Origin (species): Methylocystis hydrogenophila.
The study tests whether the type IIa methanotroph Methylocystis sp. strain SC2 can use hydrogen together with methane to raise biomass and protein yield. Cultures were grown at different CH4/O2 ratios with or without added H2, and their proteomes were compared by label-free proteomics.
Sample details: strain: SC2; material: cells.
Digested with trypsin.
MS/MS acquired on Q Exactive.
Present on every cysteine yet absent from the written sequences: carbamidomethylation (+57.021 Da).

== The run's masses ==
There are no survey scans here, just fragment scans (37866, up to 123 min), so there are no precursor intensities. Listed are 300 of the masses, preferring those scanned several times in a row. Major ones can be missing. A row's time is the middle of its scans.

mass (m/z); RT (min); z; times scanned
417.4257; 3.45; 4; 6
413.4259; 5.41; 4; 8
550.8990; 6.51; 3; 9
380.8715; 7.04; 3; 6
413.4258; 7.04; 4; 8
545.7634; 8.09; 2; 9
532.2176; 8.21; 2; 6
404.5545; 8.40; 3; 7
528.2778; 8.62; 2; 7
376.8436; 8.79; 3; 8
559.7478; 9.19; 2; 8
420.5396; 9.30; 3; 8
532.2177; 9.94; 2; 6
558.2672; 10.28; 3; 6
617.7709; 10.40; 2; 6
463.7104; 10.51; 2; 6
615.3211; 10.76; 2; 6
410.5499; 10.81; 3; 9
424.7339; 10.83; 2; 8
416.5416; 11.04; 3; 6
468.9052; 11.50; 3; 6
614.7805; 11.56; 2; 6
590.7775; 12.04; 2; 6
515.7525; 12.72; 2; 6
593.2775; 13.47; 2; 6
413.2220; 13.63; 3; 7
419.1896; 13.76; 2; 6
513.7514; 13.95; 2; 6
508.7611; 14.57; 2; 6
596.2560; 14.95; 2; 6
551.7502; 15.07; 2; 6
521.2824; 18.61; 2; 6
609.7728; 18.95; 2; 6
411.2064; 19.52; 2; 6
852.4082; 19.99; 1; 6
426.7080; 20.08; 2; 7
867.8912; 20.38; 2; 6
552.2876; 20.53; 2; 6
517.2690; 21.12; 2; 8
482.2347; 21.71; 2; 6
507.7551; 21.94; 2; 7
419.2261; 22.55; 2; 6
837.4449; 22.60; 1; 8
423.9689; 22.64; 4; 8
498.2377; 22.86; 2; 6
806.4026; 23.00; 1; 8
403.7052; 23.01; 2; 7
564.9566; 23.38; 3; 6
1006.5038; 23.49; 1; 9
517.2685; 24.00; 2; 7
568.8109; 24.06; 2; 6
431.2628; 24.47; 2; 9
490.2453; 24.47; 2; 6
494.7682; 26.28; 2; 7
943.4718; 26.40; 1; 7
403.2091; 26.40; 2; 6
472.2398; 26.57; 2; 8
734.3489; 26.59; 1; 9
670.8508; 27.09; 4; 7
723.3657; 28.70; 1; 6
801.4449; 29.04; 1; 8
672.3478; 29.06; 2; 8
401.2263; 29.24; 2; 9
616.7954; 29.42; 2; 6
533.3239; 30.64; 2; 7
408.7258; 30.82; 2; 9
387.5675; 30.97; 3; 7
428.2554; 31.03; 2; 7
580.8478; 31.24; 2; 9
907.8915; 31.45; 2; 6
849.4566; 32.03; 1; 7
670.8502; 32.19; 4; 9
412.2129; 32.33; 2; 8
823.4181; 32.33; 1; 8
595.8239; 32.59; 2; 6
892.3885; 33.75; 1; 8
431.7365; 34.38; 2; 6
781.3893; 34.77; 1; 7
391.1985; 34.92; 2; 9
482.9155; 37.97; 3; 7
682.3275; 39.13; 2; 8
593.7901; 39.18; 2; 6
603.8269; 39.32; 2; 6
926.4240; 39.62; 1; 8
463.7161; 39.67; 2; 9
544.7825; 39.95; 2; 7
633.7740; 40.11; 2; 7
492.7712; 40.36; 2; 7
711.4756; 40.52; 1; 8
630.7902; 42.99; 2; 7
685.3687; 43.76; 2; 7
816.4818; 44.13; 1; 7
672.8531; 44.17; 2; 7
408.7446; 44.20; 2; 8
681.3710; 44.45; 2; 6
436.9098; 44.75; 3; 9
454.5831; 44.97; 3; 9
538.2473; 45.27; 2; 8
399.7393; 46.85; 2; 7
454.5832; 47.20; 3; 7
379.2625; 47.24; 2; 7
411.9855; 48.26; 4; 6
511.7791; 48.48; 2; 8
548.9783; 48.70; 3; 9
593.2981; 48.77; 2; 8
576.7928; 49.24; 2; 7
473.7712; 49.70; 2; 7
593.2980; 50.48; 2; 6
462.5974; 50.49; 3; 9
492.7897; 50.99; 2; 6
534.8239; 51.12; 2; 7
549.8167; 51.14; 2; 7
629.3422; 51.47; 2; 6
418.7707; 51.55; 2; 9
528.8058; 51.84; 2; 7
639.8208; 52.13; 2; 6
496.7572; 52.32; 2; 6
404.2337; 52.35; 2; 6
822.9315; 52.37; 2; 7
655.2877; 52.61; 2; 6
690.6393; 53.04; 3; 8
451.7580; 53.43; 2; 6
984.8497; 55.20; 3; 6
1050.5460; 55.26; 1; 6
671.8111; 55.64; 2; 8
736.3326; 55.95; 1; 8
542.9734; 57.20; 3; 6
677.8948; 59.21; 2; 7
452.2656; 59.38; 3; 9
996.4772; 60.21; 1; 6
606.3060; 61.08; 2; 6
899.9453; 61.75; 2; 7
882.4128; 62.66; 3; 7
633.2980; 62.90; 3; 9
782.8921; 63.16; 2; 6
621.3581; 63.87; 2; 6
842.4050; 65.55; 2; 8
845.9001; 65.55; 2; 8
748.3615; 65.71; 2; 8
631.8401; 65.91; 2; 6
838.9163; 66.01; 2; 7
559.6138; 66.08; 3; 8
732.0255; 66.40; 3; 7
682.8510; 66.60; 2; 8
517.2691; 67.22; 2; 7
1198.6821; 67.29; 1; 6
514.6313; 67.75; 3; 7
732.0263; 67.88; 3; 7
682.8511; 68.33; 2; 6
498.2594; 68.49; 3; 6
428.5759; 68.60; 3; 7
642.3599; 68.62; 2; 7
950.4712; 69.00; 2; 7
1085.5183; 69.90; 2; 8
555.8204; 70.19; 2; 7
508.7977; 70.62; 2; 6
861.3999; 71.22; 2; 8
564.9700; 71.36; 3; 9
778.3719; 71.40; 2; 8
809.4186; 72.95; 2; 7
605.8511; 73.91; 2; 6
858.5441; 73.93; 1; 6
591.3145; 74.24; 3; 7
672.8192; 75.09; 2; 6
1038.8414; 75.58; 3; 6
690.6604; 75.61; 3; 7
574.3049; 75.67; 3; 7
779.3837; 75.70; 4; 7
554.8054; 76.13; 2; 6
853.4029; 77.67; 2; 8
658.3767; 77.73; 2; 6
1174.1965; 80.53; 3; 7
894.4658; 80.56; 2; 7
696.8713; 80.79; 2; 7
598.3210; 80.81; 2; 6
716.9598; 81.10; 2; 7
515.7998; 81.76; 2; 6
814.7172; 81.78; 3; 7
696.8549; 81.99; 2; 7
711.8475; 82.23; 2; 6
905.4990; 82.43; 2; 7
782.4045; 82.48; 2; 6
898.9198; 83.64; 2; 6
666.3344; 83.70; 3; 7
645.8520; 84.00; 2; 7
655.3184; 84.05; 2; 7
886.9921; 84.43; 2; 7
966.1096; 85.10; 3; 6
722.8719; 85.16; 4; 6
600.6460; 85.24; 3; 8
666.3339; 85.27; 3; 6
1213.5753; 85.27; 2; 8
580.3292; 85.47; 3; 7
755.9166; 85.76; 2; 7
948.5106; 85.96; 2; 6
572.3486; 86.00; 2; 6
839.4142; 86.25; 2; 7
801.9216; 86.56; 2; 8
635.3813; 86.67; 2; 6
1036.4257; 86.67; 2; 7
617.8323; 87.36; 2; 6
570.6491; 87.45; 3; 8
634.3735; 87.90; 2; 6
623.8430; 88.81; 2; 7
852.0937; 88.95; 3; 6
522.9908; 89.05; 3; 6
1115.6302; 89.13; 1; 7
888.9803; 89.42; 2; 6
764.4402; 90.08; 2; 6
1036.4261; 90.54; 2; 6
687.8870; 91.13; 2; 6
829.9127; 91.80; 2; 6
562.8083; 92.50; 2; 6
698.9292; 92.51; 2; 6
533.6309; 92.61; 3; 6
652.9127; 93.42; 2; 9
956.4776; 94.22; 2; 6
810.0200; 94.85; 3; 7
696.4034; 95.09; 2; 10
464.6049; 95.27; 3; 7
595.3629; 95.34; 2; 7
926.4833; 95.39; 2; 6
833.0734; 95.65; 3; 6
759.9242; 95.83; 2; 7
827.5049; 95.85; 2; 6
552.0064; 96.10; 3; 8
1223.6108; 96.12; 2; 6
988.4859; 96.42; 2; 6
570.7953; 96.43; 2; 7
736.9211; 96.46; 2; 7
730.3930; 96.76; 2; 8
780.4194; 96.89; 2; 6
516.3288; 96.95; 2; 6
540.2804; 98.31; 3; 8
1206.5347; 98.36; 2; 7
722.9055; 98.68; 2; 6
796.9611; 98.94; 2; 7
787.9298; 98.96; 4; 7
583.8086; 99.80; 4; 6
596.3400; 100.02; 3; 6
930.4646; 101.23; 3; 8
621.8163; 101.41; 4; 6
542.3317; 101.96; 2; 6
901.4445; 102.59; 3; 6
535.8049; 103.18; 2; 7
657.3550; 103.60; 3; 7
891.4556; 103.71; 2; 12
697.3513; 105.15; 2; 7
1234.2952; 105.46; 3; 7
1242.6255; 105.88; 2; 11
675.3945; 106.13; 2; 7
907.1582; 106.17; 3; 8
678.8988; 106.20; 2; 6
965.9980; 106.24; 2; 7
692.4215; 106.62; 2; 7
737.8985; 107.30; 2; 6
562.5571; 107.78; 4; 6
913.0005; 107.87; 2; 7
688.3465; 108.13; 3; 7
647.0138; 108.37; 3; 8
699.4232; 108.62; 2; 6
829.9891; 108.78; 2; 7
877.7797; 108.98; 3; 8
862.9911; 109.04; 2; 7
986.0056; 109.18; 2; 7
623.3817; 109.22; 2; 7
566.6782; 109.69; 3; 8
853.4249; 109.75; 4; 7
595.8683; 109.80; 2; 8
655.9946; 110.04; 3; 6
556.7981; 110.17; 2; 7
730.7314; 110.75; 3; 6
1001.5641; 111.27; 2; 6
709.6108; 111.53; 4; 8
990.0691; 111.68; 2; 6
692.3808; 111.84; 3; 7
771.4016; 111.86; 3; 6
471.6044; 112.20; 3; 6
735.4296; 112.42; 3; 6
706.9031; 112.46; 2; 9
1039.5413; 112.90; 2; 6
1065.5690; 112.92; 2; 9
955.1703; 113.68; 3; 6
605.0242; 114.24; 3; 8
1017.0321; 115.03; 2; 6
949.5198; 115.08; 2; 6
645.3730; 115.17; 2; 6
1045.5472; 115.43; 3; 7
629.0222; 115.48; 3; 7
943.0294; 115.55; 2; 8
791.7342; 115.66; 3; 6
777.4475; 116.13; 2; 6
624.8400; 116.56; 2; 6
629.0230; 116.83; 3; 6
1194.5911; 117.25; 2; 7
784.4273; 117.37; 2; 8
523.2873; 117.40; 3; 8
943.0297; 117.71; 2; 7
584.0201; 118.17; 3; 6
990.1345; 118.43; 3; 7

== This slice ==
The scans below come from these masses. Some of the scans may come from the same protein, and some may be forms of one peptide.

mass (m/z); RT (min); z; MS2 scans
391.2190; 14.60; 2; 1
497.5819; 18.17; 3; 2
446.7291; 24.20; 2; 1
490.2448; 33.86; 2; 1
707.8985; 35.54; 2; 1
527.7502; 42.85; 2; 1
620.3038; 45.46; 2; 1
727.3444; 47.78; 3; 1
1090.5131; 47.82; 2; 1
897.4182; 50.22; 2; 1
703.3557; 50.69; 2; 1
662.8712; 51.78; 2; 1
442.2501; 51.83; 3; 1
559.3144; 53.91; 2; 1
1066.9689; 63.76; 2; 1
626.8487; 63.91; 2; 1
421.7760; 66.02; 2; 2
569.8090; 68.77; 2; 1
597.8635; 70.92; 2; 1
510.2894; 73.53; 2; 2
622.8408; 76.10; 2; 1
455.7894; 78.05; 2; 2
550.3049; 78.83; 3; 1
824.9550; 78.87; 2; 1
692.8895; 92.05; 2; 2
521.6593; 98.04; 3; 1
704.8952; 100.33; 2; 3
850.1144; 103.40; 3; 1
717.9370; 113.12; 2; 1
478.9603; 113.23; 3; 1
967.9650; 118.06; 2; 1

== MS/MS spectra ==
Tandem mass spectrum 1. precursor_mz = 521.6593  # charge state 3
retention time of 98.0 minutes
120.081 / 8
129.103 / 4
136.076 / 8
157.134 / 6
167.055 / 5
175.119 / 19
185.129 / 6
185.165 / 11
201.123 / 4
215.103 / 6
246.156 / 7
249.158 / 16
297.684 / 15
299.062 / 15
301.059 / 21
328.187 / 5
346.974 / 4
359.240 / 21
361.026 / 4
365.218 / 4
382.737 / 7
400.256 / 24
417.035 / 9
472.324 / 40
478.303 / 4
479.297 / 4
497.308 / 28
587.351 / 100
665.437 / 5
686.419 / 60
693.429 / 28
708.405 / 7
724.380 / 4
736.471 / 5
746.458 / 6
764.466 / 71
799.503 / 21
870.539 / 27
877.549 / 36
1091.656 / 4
Possible peptides:
  KGTLPPVALVDIIAR (confident)
From: Ribonuclease R (rnr, A0A3G8MCF2, Methylocystis rosea)
Assigned peaks: 157.134 [internal AL-CO], 175.119 [y1], 185.129 [internal AL], 215.103 [internal VD], 246.156 [y2], 249.158 [b5²⁺], 297.684 [b6²⁺], 328.187 [internal LVD], 359.240 [y3], 365.218 [internal PPVA], 382.737 [b8²⁺], 400.256 [b4], 472.324 [y4], 478.303 [internal PPVAL], 479.297 [b5-H2O], 497.308 [b5], 587.351 [y5], 665.437 [a7], 686.419 [y6], 693.429 [b7], 736.471 [a8], 746.458 [b8-H2O], 764.466 [b8], 799.503 [y7], 870.539 [y8], 877.549 [b9], 1091.656 [b11]

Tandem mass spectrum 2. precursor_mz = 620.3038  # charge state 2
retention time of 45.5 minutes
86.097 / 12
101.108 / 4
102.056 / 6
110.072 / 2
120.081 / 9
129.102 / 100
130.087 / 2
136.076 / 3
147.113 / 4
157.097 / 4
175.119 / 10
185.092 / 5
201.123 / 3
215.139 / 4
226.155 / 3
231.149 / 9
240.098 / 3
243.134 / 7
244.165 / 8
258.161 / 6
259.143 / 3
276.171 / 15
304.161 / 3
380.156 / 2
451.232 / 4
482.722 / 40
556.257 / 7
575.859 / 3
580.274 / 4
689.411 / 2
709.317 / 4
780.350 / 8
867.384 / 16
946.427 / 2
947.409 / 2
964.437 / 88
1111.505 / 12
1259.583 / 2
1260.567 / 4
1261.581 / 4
Possible peptides:
  KFPSAEEFER (confident)
From: Ubiquinone/menaquinone biosynthesis C-methyltransferase UbiE (ubiE, A0ABX6EH67, Methylocystis rosea)
Assigned peaks: 101.108 [a1], 102.056 [Imm-E], 120.081 [Imm-F], 157.097 [internal PS-CO], 175.119 [y1], 185.092 [internal PS], 258.161 [b2-H2O], 259.143 [b2-NH3], 276.171 [b2], 304.161 [y2], 451.232 [y3], 482.722 [y8²⁺], 556.257 [y9²⁺], 580.274 [y4], 709.317 [y5], 780.350 [y6], 867.384 [y7], 946.427 [y8-H2O], 947.409 [y8-NH3], 964.437 [y8], 1111.505 [y9]

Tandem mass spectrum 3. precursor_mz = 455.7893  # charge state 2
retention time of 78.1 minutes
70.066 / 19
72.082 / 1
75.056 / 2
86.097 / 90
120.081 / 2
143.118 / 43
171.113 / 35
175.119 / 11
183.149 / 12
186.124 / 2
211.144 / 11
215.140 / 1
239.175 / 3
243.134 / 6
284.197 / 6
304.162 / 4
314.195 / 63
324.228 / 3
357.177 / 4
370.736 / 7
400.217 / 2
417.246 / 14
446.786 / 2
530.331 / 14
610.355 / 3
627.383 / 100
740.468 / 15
Possible peptides:
  GILPLIER (confident)
From: Homospermidine synthase (EHO51_15445, A0A3G8MA29, Methylocystis rosea)
Assigned peaks: 70.066 [Imm-P], 86.097 [Imm-L/I], 143.118 [a2], 171.113 [b2], 175.119 [y1], 183.149 [internal LP-CO], 211.144 [internal LP], 215.140 [internal IE-CO], 243.134 [internal IE], 284.197 [b3], 304.162 [y2], 314.195 [y5²⁺], 324.228 [internal ILP], 370.736 [y6²⁺], 400.217 [y3-NH3], 417.246 [y3], 446.786 [prec-H2O²⁺], 530.331 [y4], 610.355 [y5-NH3], 627.383 [y5], 740.468 [y6]

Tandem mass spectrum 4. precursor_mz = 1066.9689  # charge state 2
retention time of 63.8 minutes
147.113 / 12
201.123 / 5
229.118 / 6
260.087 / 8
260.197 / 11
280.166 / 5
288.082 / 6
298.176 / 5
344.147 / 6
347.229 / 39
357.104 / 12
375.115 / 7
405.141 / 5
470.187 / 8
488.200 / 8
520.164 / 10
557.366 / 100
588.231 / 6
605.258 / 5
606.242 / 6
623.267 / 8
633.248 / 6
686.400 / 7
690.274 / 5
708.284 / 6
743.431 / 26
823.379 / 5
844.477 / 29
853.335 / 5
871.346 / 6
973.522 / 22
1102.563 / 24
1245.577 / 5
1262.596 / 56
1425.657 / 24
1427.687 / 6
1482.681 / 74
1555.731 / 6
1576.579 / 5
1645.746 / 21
Possible peptides:
  LDDGSYGYCEETGEPISLK (confident)
From: RNA polymerase-binding transcription factor DksA (dksA, A0A3G8M4Q6, Methylocystis rosea)
Assigned peaks: 147.113 [y1], 201.123 [a2], 229.118 [b2], 260.087 [internal DGS], 260.197 [y2], 280.166 [internal PIS-H2O], 288.082 [internal DDG], 298.176 [internal PIS], 344.147 [b3], 347.229 [y3], 375.115 [internal DDGS], 470.187 [b5-H2O], 488.200 [b5], 557.366 [y5], 633.248 [b6-H2O], 690.274 [b7-H2O], 708.284 [b7], 743.431 [y7], 823.379 [y14²⁺], 844.477 [y8], 853.335 [b8-H2O], 871.346 [b8], 973.522 [y9], 1102.563 [y10], 1245.577 [y11-NH3], 1262.596 [y11], 1425.657 [y12], 1482.681 [y13], 1576.579 [b14], 1645.746 [y14]

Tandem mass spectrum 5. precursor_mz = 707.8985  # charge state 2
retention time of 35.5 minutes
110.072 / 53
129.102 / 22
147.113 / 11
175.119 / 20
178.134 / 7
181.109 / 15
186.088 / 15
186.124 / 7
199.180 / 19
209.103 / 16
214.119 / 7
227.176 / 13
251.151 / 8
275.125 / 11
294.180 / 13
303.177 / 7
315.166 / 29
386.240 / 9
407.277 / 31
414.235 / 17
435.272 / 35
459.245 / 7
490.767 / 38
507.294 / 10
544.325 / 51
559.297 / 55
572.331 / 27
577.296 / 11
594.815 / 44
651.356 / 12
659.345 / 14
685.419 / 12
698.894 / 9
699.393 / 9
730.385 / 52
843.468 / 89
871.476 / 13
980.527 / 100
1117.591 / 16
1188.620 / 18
Possible peptides:
  LIAHHLADQIGAR (confident)
From: Ribonuclease R (rnr, A0A3G8MCF2, Methylocystis rosea)
Assigned peaks: 110.072 [Imm-H], 175.119 [y1], 181.109 [internal AH-CO], 199.180 [a2], 209.103 [internal AH], 227.176 [b2], 251.151 [internal HL], 275.125 [internal HH], 303.177 [y3], 407.277 [a4], 435.272 [b4], 459.245 [internal IAHH], 490.767 [y9²⁺], 544.325 [y5], 559.297 [y10²⁺], 572.331 [b5], 594.815 [y11²⁺], 651.356 [y12²⁺], 659.345 [y6], 685.419 [b6], 698.894 [prec-H2O²⁺], 699.393 [prec-NH3²⁺], 730.385 [y7], 843.468 [y8], 871.476 [b8], 980.527 [y9], 1117.591 [y10], 1188.620 [y11]

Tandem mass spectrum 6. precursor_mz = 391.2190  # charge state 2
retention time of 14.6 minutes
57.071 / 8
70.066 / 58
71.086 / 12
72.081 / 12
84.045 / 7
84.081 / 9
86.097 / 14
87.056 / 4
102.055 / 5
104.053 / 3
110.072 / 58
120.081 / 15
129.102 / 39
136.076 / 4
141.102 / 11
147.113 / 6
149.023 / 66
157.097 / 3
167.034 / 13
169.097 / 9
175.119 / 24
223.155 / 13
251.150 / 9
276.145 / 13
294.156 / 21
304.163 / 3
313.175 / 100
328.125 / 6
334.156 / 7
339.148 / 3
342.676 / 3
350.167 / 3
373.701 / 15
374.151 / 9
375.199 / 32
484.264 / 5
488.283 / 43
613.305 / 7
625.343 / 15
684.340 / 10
Possible peptides:
  GVHIAER (confident)
From: Homospermidine synthase (EHO51_15445, A0A3G8MA29, Methylocystis rosea)
Assigned peaks: 72.081 [Imm-V], 84.045 [Imm-E-H2O], 86.097 [Imm-L/I], 102.055 [Imm-E], 110.072 [Imm-H], 129.102 [a2], 157.097 [b2], 175.119 [y1], 223.155 [internal HI-CO], 251.150 [internal HI], 276.145 [b3-H2O], 294.156 [b3], 304.163 [y2], 313.175 [y5²⁺], 375.199 [y3], 488.283 [y4], 625.343 [y5]

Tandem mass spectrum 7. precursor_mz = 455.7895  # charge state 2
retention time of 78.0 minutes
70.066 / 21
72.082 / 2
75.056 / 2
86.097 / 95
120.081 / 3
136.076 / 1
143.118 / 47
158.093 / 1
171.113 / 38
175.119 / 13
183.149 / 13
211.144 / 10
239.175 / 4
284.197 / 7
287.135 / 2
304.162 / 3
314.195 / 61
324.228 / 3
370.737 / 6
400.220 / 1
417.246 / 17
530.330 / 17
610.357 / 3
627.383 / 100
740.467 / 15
The same precursor as scan 3 and at about the same time. The peaks in common include that scan's y1, y2, y3, y4, y5, y5²⁺, y6 and y6²⁺.
Possible peptides:
  GILPLIER (confident)
From: Homospermidine synthase (EHO51_15445, A0A3G8MA29, Methylocystis rosea)
Assigned peaks: 70.066 [Imm-P], 86.097 [Imm-L/I], 143.118 [a2], 158.093 [y1-NH3], 171.113 [b2], 175.119 [y1], 183.149 [internal LP-CO], 211.144 [internal LP], 284.197 [b3], 287.135 [y2-NH3], 304.162 [y2], 314.195 [y5²⁺], 324.228 [internal ILP], 370.737 [y6²⁺], 400.220 [y3-NH3], 417.246 [y3], 530.330 [y4], 610.357 [y5-NH3], 627.383 [y5], 740.467 [y6]

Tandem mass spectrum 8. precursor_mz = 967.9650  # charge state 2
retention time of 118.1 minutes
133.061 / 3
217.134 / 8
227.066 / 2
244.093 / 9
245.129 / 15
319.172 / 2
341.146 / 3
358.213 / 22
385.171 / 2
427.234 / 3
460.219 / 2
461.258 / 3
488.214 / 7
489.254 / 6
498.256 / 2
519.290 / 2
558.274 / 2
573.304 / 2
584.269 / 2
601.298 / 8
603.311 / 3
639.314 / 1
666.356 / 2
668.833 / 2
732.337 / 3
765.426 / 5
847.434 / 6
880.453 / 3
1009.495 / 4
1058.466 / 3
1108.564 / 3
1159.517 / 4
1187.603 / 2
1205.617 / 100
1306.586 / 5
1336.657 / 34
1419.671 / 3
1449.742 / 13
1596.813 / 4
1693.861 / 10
Possible peptides:
  DVTSLLFTGDFQSWYR (probable)
From: DUF3617 family protein (F7D13_08135, A0ABX6EHF9, Methylocystis rosea)
Assigned peaks: 385.171 [b4-H2O], 498.256 [b5-H2O], 1058.466 [y8], 1159.517 [y9], 1306.586 [y10], 1419.671 [y11]

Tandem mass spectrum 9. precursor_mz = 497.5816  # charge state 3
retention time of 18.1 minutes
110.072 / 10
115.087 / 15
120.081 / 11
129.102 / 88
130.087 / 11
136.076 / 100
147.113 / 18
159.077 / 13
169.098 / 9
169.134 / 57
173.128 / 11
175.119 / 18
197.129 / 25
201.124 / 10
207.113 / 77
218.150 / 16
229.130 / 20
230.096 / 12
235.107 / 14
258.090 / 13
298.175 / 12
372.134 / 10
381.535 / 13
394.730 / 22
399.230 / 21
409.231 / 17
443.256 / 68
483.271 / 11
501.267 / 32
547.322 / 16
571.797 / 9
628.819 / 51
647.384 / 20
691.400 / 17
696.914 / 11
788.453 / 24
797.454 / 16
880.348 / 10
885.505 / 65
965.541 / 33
Possible peptides:
  AYGGPCPPPGKPHR (confident)
From: YbhB/YbcL family Raf kinase inhibitor-like protein (EHO51_02750, A0A3G8M1E5, Methylocystis rosea)
Assigned peaks: 110.072 [Imm-H], 136.076 [Imm-Y], 175.119 [y1], 207.113 [a2], 230.096 [internal PC-CO], 235.107 [b2], 258.090 [internal PC], 372.134 [internal GGPC], 394.730 [y7²⁺], 409.231 [y3], 443.256 [y8²⁺], 571.797 [y10²⁺], 628.819 [y12²⁺], 691.400 [y6], 788.453 [y7], 885.505 [y8]

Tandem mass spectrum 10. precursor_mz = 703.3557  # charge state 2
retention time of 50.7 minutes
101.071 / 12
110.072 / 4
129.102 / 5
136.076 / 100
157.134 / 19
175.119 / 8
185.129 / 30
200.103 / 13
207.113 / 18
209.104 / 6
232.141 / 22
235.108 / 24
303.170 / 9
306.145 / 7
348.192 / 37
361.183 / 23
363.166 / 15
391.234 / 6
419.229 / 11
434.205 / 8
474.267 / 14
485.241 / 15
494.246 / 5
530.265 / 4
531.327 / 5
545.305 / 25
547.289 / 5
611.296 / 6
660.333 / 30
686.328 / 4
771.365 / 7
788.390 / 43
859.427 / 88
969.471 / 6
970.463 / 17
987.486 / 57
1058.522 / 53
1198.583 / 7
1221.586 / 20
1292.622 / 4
Possible peptides:
  LAYAQAQDAIEGR (confident)
From: Ribonuclease R (rnr, A0A3G8MCF2, Methylocystis rosea)
Assigned peaks: 101.071 [Imm-Q], 136.076 [Imm-Y], 157.134 [a2], 175.119 [y1], 185.129 [b2], 200.103 [internal AQ], 207.113 [internal AY-CO], 232.141 [y2], 235.108 [internal AY], 306.145 [internal AYA], 348.192 [b3], 361.183 [y3], 363.166 [internal YAQ], 391.234 [a4], 419.229 [b4], 434.205 [internal AYAQ], 474.267 [y4], 485.241 [y9-H2O²⁺], 494.246 [y9²⁺], 530.265 [b5-NH3], 545.305 [y5], 547.289 [b5], 611.296 [y11²⁺], 660.333 [y6], 771.365 [y7-NH3], 788.390 [y7], 859.427 [y8], 969.471 [y9-H2O], 970.463 [y9-NH3], 987.486 [y9], 1058.522 [y10], 1221.586 [y11], 1292.622 [y12]

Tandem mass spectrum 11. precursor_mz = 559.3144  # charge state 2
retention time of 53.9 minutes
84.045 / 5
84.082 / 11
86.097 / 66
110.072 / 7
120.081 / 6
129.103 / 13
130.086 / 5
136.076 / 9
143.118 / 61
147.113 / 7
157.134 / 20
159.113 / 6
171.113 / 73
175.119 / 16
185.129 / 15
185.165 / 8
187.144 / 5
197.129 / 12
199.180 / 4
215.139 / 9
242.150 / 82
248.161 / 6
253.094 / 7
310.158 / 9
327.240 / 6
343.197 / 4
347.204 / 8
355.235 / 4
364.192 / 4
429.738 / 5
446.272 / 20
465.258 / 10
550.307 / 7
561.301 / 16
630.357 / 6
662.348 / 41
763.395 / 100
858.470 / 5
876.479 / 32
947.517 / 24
Possible peptides:
  GLALTTDVTAR (confident)
From: Phosphoribosylformylglycinamidine synthase subunit PurL (purL, A0ABX6EHS2, Methylocystis rosea)
Assigned peaks: 86.097 [Imm-L/I], 143.118 [a2], 157.134 [internal LA-CO], 171.113 [b2], 175.119 [y1], 185.129 [internal LA], 187.144 [internal LT-CO], 197.129 [internal LT-H2O], 215.139 [internal LT], 242.150 [b3], 327.240 [a4], 347.204 [y3], 355.235 [b4], 429.738 [y8-H2O²⁺], 446.272 [y4], 465.258 [y9-H2O²⁺], 550.307 [prec-H2O²⁺], 561.301 [y5], 662.348 [y6], 763.395 [y7], 858.470 [y8-H2O], 876.479 [y8], 947.517 [y9]

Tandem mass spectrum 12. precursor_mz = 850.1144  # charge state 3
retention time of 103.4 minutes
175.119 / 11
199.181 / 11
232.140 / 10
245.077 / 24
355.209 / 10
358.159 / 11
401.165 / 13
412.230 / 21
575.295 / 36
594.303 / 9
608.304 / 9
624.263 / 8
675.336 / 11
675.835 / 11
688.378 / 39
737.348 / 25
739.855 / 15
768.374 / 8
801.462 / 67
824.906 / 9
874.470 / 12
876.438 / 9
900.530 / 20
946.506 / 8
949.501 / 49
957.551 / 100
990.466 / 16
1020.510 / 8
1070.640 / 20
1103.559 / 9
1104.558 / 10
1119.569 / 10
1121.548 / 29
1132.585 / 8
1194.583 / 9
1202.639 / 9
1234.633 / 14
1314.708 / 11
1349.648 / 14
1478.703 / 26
Possible peptides:
  ILDEHEIVDGIDELGVLLYGHAK (confident)
From: Homospermidine synthase (EHO51_15445, A0A3G8MA29, Methylocystis rosea)
Assigned peaks: 199.181 [a2], 245.077 [internal DE], 355.209 [y3], 358.159 [internal LDE], 401.165 [internal DGID], 412.230 [y4], 575.295 [y5], 608.304 [b5], 675.336 [b12²⁺], 675.835 [b12²⁺ 13C], 688.378 [y6], 737.348 [b6], 739.855 [b13²⁺], 801.462 [y7], 824.906 [b15²⁺], 900.530 [y8], 949.501 [b8], 957.551 [y9], 1070.640 [y10], 1121.548 [b10], 1234.633 [b11], 1314.708 [y12], 1349.648 [b12], 1478.703 [b13]

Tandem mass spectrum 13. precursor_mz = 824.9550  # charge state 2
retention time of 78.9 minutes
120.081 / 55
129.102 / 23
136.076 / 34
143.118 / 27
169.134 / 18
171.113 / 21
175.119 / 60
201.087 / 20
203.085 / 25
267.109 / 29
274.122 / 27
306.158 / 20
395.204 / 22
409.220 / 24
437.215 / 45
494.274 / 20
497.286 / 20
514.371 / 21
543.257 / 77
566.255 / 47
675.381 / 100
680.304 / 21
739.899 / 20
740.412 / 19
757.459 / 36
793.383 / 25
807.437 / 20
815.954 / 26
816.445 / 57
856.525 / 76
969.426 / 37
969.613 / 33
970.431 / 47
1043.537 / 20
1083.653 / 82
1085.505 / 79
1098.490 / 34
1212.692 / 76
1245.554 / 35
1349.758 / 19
Possible peptides:
  GLEHENIVNEIILR (confident)
From: Ribonuclease R (rnr, A0A3G8MCF2, Methylocystis rosea)
Assigned peaks: 143.118 [a2], 171.113 [b2], 175.119 [y1], 267.109 [internal EH], 409.220 [a4], 437.215 [b4], 514.371 [y4], 566.255 [b5], 675.381 [y11²⁺], 680.304 [b6], 739.899 [y12²⁺], 757.459 [y6], 793.383 [b7], 815.954 [prec-H2O²⁺], 816.445 [prec-NH3²⁺], 856.525 [y7], 969.613 [y8], 1083.653 [y9], 1212.692 [y10], 1349.758 [y11]

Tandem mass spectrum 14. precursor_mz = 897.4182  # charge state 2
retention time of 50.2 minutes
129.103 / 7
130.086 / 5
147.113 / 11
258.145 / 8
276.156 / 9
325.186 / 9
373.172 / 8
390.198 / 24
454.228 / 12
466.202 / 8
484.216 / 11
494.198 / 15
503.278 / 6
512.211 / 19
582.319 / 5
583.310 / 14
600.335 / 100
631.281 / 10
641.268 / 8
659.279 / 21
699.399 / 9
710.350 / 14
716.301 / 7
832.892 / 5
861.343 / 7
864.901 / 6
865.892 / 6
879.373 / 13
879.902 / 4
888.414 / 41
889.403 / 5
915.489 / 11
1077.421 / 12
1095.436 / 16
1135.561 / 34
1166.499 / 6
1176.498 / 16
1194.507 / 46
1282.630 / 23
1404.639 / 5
Possible peptides:
  EGSTHFGYSEVPLNEK (confident)
From: Ubiquinone/menaquinone biosynthesis C-methyltransferase UbiE (ubiE, A0ABX6EH67, Methylocystis rosea)
Assigned peaks: 129.103 [y1-H2O], 130.086 [y1-NH3], 147.113 [y1], 258.145 [y2-H2O], 276.156 [y2], 325.186 [internal PLN], 373.172 [y3-NH3], 390.198 [y3], 454.228 [internal PLNE], 484.216 [a5], 494.198 [b5-H2O], 503.278 [y4], 512.211 [b5], 582.319 [y5-H2O], 583.310 [y5-NH3], 600.335 [y5], 631.281 [a6], 641.268 [b6-H2O], 659.279 [b6], 699.399 [y6], 710.350 [y12²⁺], 716.301 [b7], 832.892 [y15²⁺], 861.343 [b8-H2O], 879.373 [b8], 888.414 [prec-H2O²⁺], 915.489 [y8], 1077.421 [b10-H2O], 1095.436 [b10], 1135.561 [y10], 1176.498 [b11-H2O], 1194.507 [b11], 1282.630 [y11], 1404.639 [b13]

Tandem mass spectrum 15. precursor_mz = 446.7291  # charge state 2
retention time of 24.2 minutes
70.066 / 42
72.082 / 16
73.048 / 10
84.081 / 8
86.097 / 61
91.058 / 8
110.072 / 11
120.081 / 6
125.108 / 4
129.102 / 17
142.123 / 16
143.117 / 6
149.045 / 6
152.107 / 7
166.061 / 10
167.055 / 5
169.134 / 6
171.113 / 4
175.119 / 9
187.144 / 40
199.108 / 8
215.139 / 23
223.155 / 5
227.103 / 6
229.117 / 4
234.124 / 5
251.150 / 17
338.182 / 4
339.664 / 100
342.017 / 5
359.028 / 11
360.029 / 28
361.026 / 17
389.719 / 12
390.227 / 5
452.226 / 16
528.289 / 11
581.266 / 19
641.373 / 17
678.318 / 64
Possible peptides:
  LTPENYR (confident)
From: Homospermidine synthase (EHO51_15445, A0A3G8MA29, Methylocystis rosea)
Assigned peaks: 70.066 [Imm-P], 86.097 [Imm-L/I], 171.113 [internal TP-CO], 175.119 [y1], 187.144 [a2], 199.108 [internal TP], 215.139 [b2], 227.103 [internal PE], 338.182 [y2], 339.664 [y5²⁺], 452.226 [y3], 581.266 [y4], 678.318 [y5]

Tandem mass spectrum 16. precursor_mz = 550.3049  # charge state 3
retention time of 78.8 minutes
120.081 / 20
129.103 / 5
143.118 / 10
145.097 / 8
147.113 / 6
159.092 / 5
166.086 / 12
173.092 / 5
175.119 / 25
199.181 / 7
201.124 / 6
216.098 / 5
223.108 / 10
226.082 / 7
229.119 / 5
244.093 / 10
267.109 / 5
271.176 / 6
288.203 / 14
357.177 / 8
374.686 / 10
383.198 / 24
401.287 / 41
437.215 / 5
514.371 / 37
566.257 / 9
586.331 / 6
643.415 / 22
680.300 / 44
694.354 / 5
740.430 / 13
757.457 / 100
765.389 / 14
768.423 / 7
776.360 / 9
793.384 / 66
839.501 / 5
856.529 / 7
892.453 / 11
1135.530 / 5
The same neutral mass as scan 13, at another charge and at about the same time. Shared peaks include scan 13's b4, b5, b6, b7, y1, y4, y6 and y7.
Possible peptides:
  GLEHENIVNEIILR (confident)
From: Ribonuclease R (rnr, A0A3G8MCF2, Methylocystis rosea)
Assigned peaks: 143.118 [a2], 175.119 [y1], 216.098 [internal EN-CO], 226.082 [internal EN-H2O], 244.093 [internal EN], 267.109 [internal EH], 271.176 [y2-NH3], 288.203 [y2], 357.177 [internal ENI], 401.287 [y3], 437.215 [b4], 514.371 [y4], 566.257 [b5], 643.415 [y5], 680.300 [b6], 740.430 [y6-NH3], 757.457 [y6], 765.389 [a7], 776.360 [b7-NH3], 793.384 [b7], 839.501 [y7-NH3], 856.529 [y7], 892.453 [b8], 1135.530 [b10]

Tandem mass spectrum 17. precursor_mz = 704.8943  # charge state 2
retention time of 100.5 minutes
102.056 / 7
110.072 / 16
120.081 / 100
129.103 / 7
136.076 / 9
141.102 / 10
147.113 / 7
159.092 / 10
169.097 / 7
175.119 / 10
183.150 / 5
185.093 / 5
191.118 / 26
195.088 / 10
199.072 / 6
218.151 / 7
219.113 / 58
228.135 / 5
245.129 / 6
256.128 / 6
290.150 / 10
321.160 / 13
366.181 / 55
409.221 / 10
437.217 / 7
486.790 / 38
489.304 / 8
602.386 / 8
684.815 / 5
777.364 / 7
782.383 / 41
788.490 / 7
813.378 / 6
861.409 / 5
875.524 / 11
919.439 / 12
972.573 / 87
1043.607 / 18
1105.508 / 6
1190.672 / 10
Possible peptides: unassigned

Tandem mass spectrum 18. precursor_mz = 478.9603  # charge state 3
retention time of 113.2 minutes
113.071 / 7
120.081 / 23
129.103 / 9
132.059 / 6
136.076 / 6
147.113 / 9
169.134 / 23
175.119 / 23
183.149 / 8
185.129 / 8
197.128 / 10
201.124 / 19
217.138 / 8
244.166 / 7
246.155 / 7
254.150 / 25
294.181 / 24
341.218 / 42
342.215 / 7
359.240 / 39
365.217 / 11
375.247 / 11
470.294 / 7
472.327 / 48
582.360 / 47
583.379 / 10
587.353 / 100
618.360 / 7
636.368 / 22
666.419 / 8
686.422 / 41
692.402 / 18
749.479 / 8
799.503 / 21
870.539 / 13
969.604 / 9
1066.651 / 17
Against scan 1, the neutral mass is about 128.10 Da lighter. Recurring here: that scan's y1, y2, y3, y4, y5, y6, y7 and y8. Moved by the same mass: scan 1's b8 to 636.368 (b7 here).
Possible peptides:
  GTLPPVALVDIIAR (confident)
From: Ribonuclease R (rnr, A0A3G8MCF2, Methylocystis rosea)
Assigned peaks: 169.134 [internal PV-CO], 175.119 [y1], 185.129 [internal AL], 197.128 [internal PV], 244.166 [a3], 246.155 [y2], 254.150 [b3-H2O], 294.181 [y5²⁺], 342.215 [y3-NH3], 359.240 [y3], 365.217 [internal PPVA], 472.327 [y4], 582.360 [y11²⁺], 587.353 [y5], 618.360 [b7-H2O], 636.368 [b7], 686.422 [y6], 799.503 [y7], 870.539 [y8], 969.604 [y9], 1066.651 [y10]

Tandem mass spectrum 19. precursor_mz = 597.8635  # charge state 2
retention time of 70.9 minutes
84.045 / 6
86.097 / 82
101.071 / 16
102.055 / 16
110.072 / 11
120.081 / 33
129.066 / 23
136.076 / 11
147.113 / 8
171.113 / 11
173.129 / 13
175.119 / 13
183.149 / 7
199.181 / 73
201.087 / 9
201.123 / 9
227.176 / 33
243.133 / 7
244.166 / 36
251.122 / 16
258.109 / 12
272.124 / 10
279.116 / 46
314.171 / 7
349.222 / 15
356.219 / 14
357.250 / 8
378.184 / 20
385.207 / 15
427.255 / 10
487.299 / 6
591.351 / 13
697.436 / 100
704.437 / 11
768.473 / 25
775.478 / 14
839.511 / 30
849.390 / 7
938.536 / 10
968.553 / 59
Possible peptides:
  LIEAAPIAGALR (confident)
From: Ribonuclease R (rnr, A0A3G8MCF2, Methylocystis rosea)
Assigned peaks: 84.045 [Imm-E-H2O], 86.097 [Imm-L/I], 102.055 [Imm-E], 175.119 [y1], 199.181 [a2], 201.087 [internal EA], 227.176 [b2], 243.133 [internal IE], 272.124 [internal EAA], 314.171 [internal IEA], 349.222 [y7²⁺], 356.219 [b3], 385.207 [internal IEAA], 427.255 [b4], 487.299 [y5], 697.436 [y7], 768.473 [y8], 839.511 [y9], 968.553 [y10]
Apparently also in the isolation window: GAEYAISFLPK, charge 2, m/z 598.32; its peaks: 129.066 [b2], 147.113 [y1], 244.166 [y2], 258.109 [b3], 357.250 [y3], 591.351 [y5], 704.437 [y6], 938.536 [y8]

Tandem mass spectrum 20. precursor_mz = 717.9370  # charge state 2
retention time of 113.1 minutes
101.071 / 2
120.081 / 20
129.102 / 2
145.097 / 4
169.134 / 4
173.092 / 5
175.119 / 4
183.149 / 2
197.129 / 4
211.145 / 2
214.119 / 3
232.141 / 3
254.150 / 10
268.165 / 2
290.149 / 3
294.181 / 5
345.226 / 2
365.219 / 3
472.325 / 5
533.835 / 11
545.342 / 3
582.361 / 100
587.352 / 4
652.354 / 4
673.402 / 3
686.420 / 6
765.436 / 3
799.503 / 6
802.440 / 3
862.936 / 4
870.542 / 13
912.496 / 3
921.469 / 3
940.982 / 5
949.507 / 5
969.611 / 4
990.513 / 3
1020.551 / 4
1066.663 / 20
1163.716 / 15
Same neutral mass as scan 18, at another charge and at about the same time. The peaks in common include that scan's y4, y5, y6, y7, y8, y9, y10 and y11²⁺.
Possible peptides:
  GTLPPVALVDIIAR (confident)
From: Ribonuclease R (rnr, A0A3G8MCF2, Methylocystis rosea)
Assigned peaks: 169.134 [internal PV-CO], 175.119 [y1], 183.149 [internal LP-CO], 197.129 [internal PV], 211.145 [internal LP], 254.150 [b3-H2O], 268.165 [internal PVA], 294.181 [internal PPV], 365.219 [internal PPVA], 472.325 [y4], 533.835 [y10²⁺], 582.361 [y11²⁺], 587.352 [y5], 686.420 [y6], 799.503 [y7], 870.542 [y8], 969.611 [y9], 1066.663 [y10], 1163.716 [y11]

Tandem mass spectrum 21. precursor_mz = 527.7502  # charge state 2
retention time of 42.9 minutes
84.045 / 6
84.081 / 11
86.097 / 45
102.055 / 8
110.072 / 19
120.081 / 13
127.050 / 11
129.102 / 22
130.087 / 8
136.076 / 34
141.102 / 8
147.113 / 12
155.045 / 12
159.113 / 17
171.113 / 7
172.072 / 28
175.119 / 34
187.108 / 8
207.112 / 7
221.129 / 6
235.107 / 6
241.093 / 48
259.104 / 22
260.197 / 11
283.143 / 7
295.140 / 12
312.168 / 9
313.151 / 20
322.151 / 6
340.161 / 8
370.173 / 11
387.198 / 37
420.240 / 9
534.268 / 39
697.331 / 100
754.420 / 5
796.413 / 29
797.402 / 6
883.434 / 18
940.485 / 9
Possible peptides:
  GNSVYFPDR (confident)
From: Ribonuclease R (rnr, A0A3G8MCF2, Methylocystis rosea)
Assigned peaks: 120.081 [Imm-F], 136.076 [Imm-Y], 155.045 [b2-NH3], 159.113 [internal SV-CO], 172.072 [b2], 175.119 [y1], 187.108 [internal SV], 241.093 [b3-H2O], 259.104 [b3], 340.161 [b4-H2O], 370.173 [y3-NH3], 387.198 [y3], 534.268 [y4], 697.331 [y5], 883.434 [y7]

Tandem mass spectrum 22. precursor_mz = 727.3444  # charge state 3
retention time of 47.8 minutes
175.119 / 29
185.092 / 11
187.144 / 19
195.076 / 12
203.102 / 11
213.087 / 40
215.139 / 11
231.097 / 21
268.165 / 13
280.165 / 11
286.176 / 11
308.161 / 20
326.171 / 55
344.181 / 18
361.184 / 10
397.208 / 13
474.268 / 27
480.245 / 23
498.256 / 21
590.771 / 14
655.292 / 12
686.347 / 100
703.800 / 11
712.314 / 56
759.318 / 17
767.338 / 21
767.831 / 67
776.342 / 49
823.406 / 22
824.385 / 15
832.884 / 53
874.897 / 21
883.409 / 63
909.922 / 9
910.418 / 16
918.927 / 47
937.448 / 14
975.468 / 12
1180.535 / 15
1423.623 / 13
Possible peptides:
  ETLATLQNENENHPDLADR (confident)
From: RNA polymerase-binding transcription factor DksA (dksA, A0A3G8M4Q6, Methylocystis rosea)
Assigned peaks: 175.119 [y1], 187.144 [internal TL-CO], 203.102 [a2], 213.087 [b2-H2O], 215.139 [internal TL], 231.097 [b2], 268.165 [internal TLA-H2O], 286.176 [internal TLA], 326.171 [b3-H2O], 344.181 [b3], 361.184 [y3], 397.208 [b4-H2O], 474.268 [y4], 498.256 [b5-H2O], 590.771 [y10²⁺], 655.292 [y11²⁺], 686.347 [y6], 703.800 [y12-NH3²⁺], 712.314 [y12²⁺], 767.338 [y13-H2O²⁺], 767.831 [y13-NH3²⁺], 776.342 [y13²⁺], 823.406 [y7], 832.884 [y14²⁺], 874.897 [y15-NH3²⁺], 883.409 [y15²⁺], 909.922 [y16-H2O²⁺], 910.418 [b16²⁺], 918.927 [y16²⁺], 937.448 [y8], 975.468 [y17²⁺], 1180.535 [y10], 1423.623 [y12]

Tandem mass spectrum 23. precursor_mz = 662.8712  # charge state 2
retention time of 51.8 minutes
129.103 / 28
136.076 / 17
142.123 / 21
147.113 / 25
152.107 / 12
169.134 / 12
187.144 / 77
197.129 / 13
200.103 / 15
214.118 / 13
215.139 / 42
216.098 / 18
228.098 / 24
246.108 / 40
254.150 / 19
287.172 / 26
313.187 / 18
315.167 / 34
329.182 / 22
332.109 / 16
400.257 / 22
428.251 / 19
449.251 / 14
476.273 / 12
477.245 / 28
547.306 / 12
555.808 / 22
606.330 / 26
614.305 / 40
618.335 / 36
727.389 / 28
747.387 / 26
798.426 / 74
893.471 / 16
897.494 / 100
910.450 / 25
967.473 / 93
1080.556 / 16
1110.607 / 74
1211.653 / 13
Possible peptides:
  LTGGVVAIHSGWK (confident)
From: Ubiquinone/menaquinone biosynthesis C-methyltransferase UbiE (ubiE, A0ABX6EH67, Methylocystis rosea)
Assigned peaks: 129.103 [y1-H2O], 147.113 [y1], 187.144 [a2], 197.129 [b2-H2O], 214.118 [internal GGV], 215.139 [b2], 216.098 [internal TGG], 254.150 [b3-H2O], 313.187 [internal GGVV], 315.167 [internal TGGV], 329.182 [b4], 400.257 [a5], 428.251 [b5], 449.251 [y8²⁺], 477.245 [y4], 555.808 [y11²⁺], 606.330 [y12²⁺], 614.305 [y5], 727.389 [y6], 798.426 [y7], 897.494 [y8], 1110.607 [y11], 1211.653 [y12]

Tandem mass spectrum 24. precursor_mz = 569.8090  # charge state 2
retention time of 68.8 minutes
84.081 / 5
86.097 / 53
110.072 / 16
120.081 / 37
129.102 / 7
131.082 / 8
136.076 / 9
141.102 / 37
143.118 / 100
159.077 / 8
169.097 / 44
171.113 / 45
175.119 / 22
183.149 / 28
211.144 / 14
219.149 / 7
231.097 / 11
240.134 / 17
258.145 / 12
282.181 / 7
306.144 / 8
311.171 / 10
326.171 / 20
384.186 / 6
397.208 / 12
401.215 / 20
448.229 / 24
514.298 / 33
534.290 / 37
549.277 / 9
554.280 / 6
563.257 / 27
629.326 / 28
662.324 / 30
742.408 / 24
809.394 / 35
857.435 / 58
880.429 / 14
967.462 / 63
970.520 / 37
Possible peptides:
  APLDLDLPER (confident)
From: Ribonuclease R (rnr, A0A3G8MCF2, Methylocystis rosea)
Assigned peaks: 86.097 [Imm-L/I], 141.102 [a2], 169.097 [b2], 175.119 [y1], 183.149 [internal PL-CO], 211.144 [internal PL], 282.181 [b3], 326.171 [internal PLD], 384.186 [y3-NH3], 397.208 [b4], 401.215 [y3], 514.298 [y4], 534.290 [y9²⁺], 554.280 [internal PLDLD], 629.326 [y5], 742.408 [y6], 857.435 [y7], 970.520 [y8]
Apparently also in the isolation window: AVSAFVDWSR, charge 2, m/z 569.29; its peaks: 171.113 [b2], 258.145 [b3], 448.229 [y3], 563.257 [y4], 662.324 [y5], 809.394 [y6], 880.429 [y7], 967.462 [y8]

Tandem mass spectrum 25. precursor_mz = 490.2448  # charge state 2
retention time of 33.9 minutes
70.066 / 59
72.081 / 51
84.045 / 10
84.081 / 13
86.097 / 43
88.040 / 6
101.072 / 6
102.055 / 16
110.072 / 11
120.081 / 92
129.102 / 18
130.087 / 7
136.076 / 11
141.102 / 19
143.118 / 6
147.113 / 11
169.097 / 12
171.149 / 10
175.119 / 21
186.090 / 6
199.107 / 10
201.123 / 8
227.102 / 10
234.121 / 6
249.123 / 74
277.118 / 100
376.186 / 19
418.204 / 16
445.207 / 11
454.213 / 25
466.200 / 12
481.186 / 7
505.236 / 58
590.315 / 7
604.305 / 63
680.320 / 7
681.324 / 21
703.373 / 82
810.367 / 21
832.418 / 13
Possible peptides:
  FEVVSGGER (confident)
From: Ribonuclease R (rnr, A0A3G8MCF2, Methylocystis rosea)
Assigned peaks: 72.081 [Imm-V], 84.045 [Imm-E-H2O], 102.055 [Imm-E], 120.081 [Imm-F], 175.119 [y1], 249.123 [a2], 277.118 [b2], 376.186 [b3], 418.204 [y4], 505.236 [y5], 604.305 [y6], 703.373 [y7], 832.418 [y8]

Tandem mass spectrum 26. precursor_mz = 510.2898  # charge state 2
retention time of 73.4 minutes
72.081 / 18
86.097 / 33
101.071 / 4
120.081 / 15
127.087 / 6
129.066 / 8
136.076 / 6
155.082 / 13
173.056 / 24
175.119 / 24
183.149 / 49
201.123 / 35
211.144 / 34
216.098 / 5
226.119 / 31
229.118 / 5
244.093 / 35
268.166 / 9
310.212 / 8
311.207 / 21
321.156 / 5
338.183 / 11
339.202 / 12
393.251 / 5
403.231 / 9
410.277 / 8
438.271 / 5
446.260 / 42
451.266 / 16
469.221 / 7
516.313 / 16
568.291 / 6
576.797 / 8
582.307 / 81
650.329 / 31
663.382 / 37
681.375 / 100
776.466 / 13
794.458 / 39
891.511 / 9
Possible peptides: unidentified

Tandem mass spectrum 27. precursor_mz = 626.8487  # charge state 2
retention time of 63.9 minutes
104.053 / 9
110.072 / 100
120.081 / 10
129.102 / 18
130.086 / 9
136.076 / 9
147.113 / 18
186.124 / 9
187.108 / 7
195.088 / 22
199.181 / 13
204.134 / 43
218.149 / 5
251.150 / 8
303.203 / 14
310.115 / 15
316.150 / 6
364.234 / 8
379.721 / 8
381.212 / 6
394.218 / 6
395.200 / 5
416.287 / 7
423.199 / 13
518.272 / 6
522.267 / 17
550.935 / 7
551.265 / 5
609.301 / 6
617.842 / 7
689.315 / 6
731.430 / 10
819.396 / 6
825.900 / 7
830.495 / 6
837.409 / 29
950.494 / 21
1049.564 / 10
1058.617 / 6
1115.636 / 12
Possible peptides:
  HGDLVSIDLVGK (confident)
From: Ribonuclease R (rnr, A0A3G8MCF2, Methylocystis rosea)
Assigned peaks: 110.072 [Imm-H], 129.102 [y1-H2O], 130.086 [y1-NH3], 147.113 [y1], 186.124 [y2-H2O], 187.108 [y2-NH3], 195.088 [b2], 204.134 [y2], 303.203 [y3], 310.115 [b3], 316.150 [internal SID], 416.287 [y4], 423.199 [b4], 522.267 [b5], 609.301 [b6], 617.842 [prec-H2O²⁺], 731.430 [y7], 819.396 [b8-H2O], 830.495 [y8], 837.409 [b8], 950.494 [b9], 1049.564 [b10], 1058.617 [y10], 1115.636 [y11]

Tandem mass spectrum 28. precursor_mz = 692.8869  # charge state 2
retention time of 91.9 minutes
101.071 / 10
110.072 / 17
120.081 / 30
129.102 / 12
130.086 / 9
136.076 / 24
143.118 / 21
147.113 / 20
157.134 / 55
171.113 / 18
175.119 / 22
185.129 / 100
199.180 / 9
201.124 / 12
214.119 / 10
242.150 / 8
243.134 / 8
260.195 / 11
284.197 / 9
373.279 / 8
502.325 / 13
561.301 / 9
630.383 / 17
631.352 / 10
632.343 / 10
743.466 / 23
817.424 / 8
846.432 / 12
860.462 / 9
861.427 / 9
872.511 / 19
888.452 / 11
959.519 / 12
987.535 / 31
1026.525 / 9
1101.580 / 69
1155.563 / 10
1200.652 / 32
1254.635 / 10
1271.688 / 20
Possible peptides:
  IAVNDELQELLK (confident)
From: Ribosomal RNA small subunit methyltransferase H (rsmH, A0A3G8M4U3, Methylocystis rosea)
Assigned peaks: 101.071 [Imm-Q], 129.102 [y1-H2O], 130.086 [y1-NH3], 143.118 [internal AV-CO], 147.113 [y1], 157.134 [a2], 171.113 [internal AV], 185.129 [b2], 214.119 [internal VN], 242.150 [internal LQ], 243.134 [internal EL], 260.195 [y2], 284.197 [b3], 373.279 [y3], 502.325 [y4], 630.383 [y5], 743.466 [y6], 872.511 [y7], 987.535 [y8], 1101.580 [y9], 1200.652 [y10], 1271.688 [y11]

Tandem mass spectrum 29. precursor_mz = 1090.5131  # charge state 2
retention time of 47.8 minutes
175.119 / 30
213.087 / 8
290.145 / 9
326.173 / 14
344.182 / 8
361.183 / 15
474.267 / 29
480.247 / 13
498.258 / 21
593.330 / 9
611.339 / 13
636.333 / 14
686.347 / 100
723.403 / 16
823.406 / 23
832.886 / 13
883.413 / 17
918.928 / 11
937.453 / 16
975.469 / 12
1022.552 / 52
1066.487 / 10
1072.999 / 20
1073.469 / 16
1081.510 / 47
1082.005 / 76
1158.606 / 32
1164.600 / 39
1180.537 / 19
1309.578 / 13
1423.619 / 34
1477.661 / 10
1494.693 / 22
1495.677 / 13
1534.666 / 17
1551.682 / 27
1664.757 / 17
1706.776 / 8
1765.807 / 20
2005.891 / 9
Same neutral mass as scan 22, in a different charge state and at about the same time. The peaks in common include that scan's y7, y8, y10, y12, y14²⁺, y15²⁺, y16²⁺ and y17²⁺.
Possible peptides:
  ETLATLQNENENHPDLADR (confident)
From: RNA polymerase-binding transcription factor DksA (dksA, A0A3G8M4Q6, Methylocystis rosea)
Assigned peaks: 175.119 [y1], 213.087 [b2-H2O], 290.145 [y2], 326.173 [b3-H2O], 344.182 [b3], 361.183 [y3], 474.267 [y4], 498.258 [b5-H2O], 611.339 [b6-H2O], 686.347 [y6], 823.406 [y7], 832.886 [y14²⁺], 883.413 [y15²⁺], 918.928 [y16²⁺], 937.453 [y8], 975.469 [y17²⁺], 1066.487 [y9], 1081.510 [prec-H2O²⁺], 1082.005 [prec-NH3²⁺], 1180.537 [y10], 1309.578 [y11], 1423.619 [y12], 1477.661 [b13-NH3], 1494.693 [b13], 1534.666 [y13-NH3], 1551.682 [y13], 1664.757 [y14], 1706.776 [b15], 1765.807 [y15]

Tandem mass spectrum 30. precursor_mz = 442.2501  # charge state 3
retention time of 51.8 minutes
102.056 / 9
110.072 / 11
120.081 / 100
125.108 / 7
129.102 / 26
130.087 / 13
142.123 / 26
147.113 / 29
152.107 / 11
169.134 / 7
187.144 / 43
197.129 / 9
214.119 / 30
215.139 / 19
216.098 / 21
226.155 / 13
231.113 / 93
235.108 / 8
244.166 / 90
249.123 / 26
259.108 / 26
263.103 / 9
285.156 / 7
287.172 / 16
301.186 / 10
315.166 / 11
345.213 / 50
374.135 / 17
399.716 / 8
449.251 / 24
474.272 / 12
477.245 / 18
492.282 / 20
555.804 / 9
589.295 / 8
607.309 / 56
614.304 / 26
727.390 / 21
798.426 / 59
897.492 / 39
Same neutral mass as scan 23, at another charge and at about the same time. Recurring here: that scan's y1, y4, y5, y6, y7, y8, y8²⁺ and y11²⁺.
Possible peptides:
  LTGGVVAIHSGWK (confident)
From: Ubiquinone/menaquinone biosynthesis C-methyltransferase UbiE (ubiE, A0ABX6EH67, Methylocystis rosea)
Assigned peaks: 110.072 [Imm-H], 129.102 [y1-H2O], 130.087 [y1-NH3], 147.113 [y1], 187.144 [a2], 197.129 [b2-H2O], 214.119 [internal GGV], 215.139 [b2], 216.098 [internal TGG], 244.166 [a3], 315.166 [internal TGGV], 399.716 [y7²⁺], 449.251 [y8²⁺], 477.245 [y4], 555.804 [y11²⁺], 614.304 [y5], 727.390 [y6], 798.426 [y7], 897.492 [y8]

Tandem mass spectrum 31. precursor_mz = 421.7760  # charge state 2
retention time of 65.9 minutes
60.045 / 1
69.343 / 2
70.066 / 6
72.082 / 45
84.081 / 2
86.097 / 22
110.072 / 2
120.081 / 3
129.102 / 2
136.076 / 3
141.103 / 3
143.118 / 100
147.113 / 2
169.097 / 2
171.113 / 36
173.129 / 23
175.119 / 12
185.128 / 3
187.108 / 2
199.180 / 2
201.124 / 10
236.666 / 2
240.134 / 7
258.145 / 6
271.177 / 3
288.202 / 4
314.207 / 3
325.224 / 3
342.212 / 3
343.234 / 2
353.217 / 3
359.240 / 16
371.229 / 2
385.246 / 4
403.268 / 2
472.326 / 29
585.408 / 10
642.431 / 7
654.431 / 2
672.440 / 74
Possible peptides:
  AVSLIALR (confident)
From: Ribonuclease R (rnr, A0A3G8MCF2, Methylocystis rosea)
Assigned peaks: 60.045 [Imm-S], 72.082 [Imm-V], 86.097 [Imm-L/I], 143.118 [a2], 169.097 [internal VS-H2O], 171.113 [b2], 173.129 [internal SL-CO], 175.119 [y1], 185.128 [internal IA], 187.108 [internal VS], 201.124 [internal SL], 236.666 [y4²⁺], 240.134 [b3-H2O], 258.145 [b3], 271.177 [y2-NH3], 288.202 [y2], 314.207 [internal SLI], 342.212 [y3-NH3], 343.234 [a4], 353.217 [b4-H2O], 359.240 [y3], 371.229 [b4], 385.246 [internal SLIA], 472.326 [y4], 585.408 [y5], 654.431 [y6-H2O], 672.440 [y6]

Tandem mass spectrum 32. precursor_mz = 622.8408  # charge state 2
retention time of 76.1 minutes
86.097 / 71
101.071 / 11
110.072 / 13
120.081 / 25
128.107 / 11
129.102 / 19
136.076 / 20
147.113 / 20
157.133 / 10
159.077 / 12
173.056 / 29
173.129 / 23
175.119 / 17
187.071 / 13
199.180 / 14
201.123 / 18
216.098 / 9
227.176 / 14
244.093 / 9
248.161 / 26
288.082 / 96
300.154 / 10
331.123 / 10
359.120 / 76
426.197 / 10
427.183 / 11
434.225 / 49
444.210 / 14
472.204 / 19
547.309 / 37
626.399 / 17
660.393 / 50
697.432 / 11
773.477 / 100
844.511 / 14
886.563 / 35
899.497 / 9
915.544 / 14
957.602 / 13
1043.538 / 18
Possible peptides:
  DGDAILLIGETK (confident)
From: Phosphoribosylformylglycinamidine synthase subunit PurL (purL, A0ABX6EHS2, Methylocystis rosea)
Assigned peaks: 86.097 [Imm-L/I], 129.102 [y1-H2O], 147.113 [y1], 159.077 [internal DA-CO], 173.056 [b2], 187.071 [internal DA], 199.180 [internal IL-CO], 227.176 [internal IL], 244.093 [internal GDA], 248.161 [y2], 288.082 [b3], 300.154 [internal DAI], 331.123 [a4], 359.120 [b4], 434.225 [y4], 444.210 [a5], 472.204 [b5], 547.309 [y5], 660.393 [y6], 773.477 [y7], 886.563 [y8], 957.602 [y9]

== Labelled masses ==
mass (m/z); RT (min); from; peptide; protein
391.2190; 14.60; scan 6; GVHIAER; Homospermidine synthase (A0A3G8MA29)
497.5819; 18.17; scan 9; AYGGPCPPPGKPHR; YbhB/YbcL family Raf kinase inhibitor-like protein (A0A3G8M1E5)
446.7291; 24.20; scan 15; LTPENYR; Homospermidine synthase (A0A3G8MA29)
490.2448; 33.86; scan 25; FEVVSGGER; rnr
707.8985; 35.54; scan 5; LIAHHLADQIGAR; rnr
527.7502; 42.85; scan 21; GNSVYFPDR; rnr
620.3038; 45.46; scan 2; KFPSAEEFER; ubiE
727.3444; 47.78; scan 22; ETLATLQNENENHPDLADR; dksA
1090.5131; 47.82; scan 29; ETLATLQNENENHPDLADR; dksA
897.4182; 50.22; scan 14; EGSTHFGYSEVPLNEK; ubiE
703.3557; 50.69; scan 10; LAYAQAQDAIEGR; rnr
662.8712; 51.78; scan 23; LTGGVVAIHSGWK; ubiE
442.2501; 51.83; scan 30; LTGGVVAIHSGWK; ubiE
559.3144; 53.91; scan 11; GLALTTDVTAR; purL
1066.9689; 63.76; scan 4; LDDGSYGYCEETGEPISLK; dksA
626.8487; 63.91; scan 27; HGDLVSIDLVGK; rnr
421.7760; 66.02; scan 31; AVSLIALR; rnr
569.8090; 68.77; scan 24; APLDLDLPER; rnr
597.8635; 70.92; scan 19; LIEAAPIAGALR; rnr
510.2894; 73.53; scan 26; no label; -
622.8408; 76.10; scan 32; DGDAILLIGETK; purL
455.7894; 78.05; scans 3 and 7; GILPLIER; Homospermidine synthase (A0A3G8MA29)
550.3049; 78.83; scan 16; GLEHENIVNEIILR; rnr
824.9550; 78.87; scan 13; GLEHENIVNEIILR; rnr
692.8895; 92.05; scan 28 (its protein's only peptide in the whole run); IAVNDELQELLK; rsmH (rests on one peptide)
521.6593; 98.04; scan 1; KGTLPPVALVDIIAR; rnr
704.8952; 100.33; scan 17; no label; -
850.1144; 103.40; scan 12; ILDEHEIVDGIDELGVLLYGHAK; Homospermidine synthase (A0A3G8MA29)
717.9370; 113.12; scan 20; GTLPPVALVDIIAR; rnr
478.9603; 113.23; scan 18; GTLPPVALVDIIAR; rnr
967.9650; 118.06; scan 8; DVTSLLFTGDFQSWYR; DUF3617 family protein (A0ABX6EHF9)

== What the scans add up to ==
- Scans 1, 5, 10, 13, 16, 18, 19, 20, 21, 24, 25, 27 and 31: 11 peptides of Ribonuclease R (rnr, A0A3G8MCF2, Methylocystis rosea). These scans cover residues 78-92, 207-218, 240-247, 338-346, 399-411, 442-451, 545-558, 643-655 and 718-738 of its 762 residues.
- Scans 2, 14, 23 and 30: 3 peptides of Ubiquinone/menaquinone biosynthesis C-methyltransferase UbiE (ubiE, A0ABX6EH67, Methylocystis rosea). These scans cover residues 9-24, 218-227 and 242-254 of its 255 residues.
- Scans 3, 6, 7, 12 and 15: 4 peptides of Homospermidine synthase (EHO51_15445, A0A3G8MA29, Methylocystis rosea). These scans cover residues 25-32, 66-72, 205-211 and 351-373 of its 477 residues.
- Scans 4, 22 and 29: 2 peptides of RNA polymerase-binding transcription factor DksA (dksA, A0A3G8M4Q6, Methylocystis rosea). These scans cover residues 43-61 and 92-110 of its 138 residues.
- Scans 11 and 32: 2 peptides of Phosphoribosylformylglycinamidine synthase subunit PurL (purL, A0ABX6EHS2, Methylocystis rosea). These scans cover residues 450-460 and 569-580 of its 748 residues.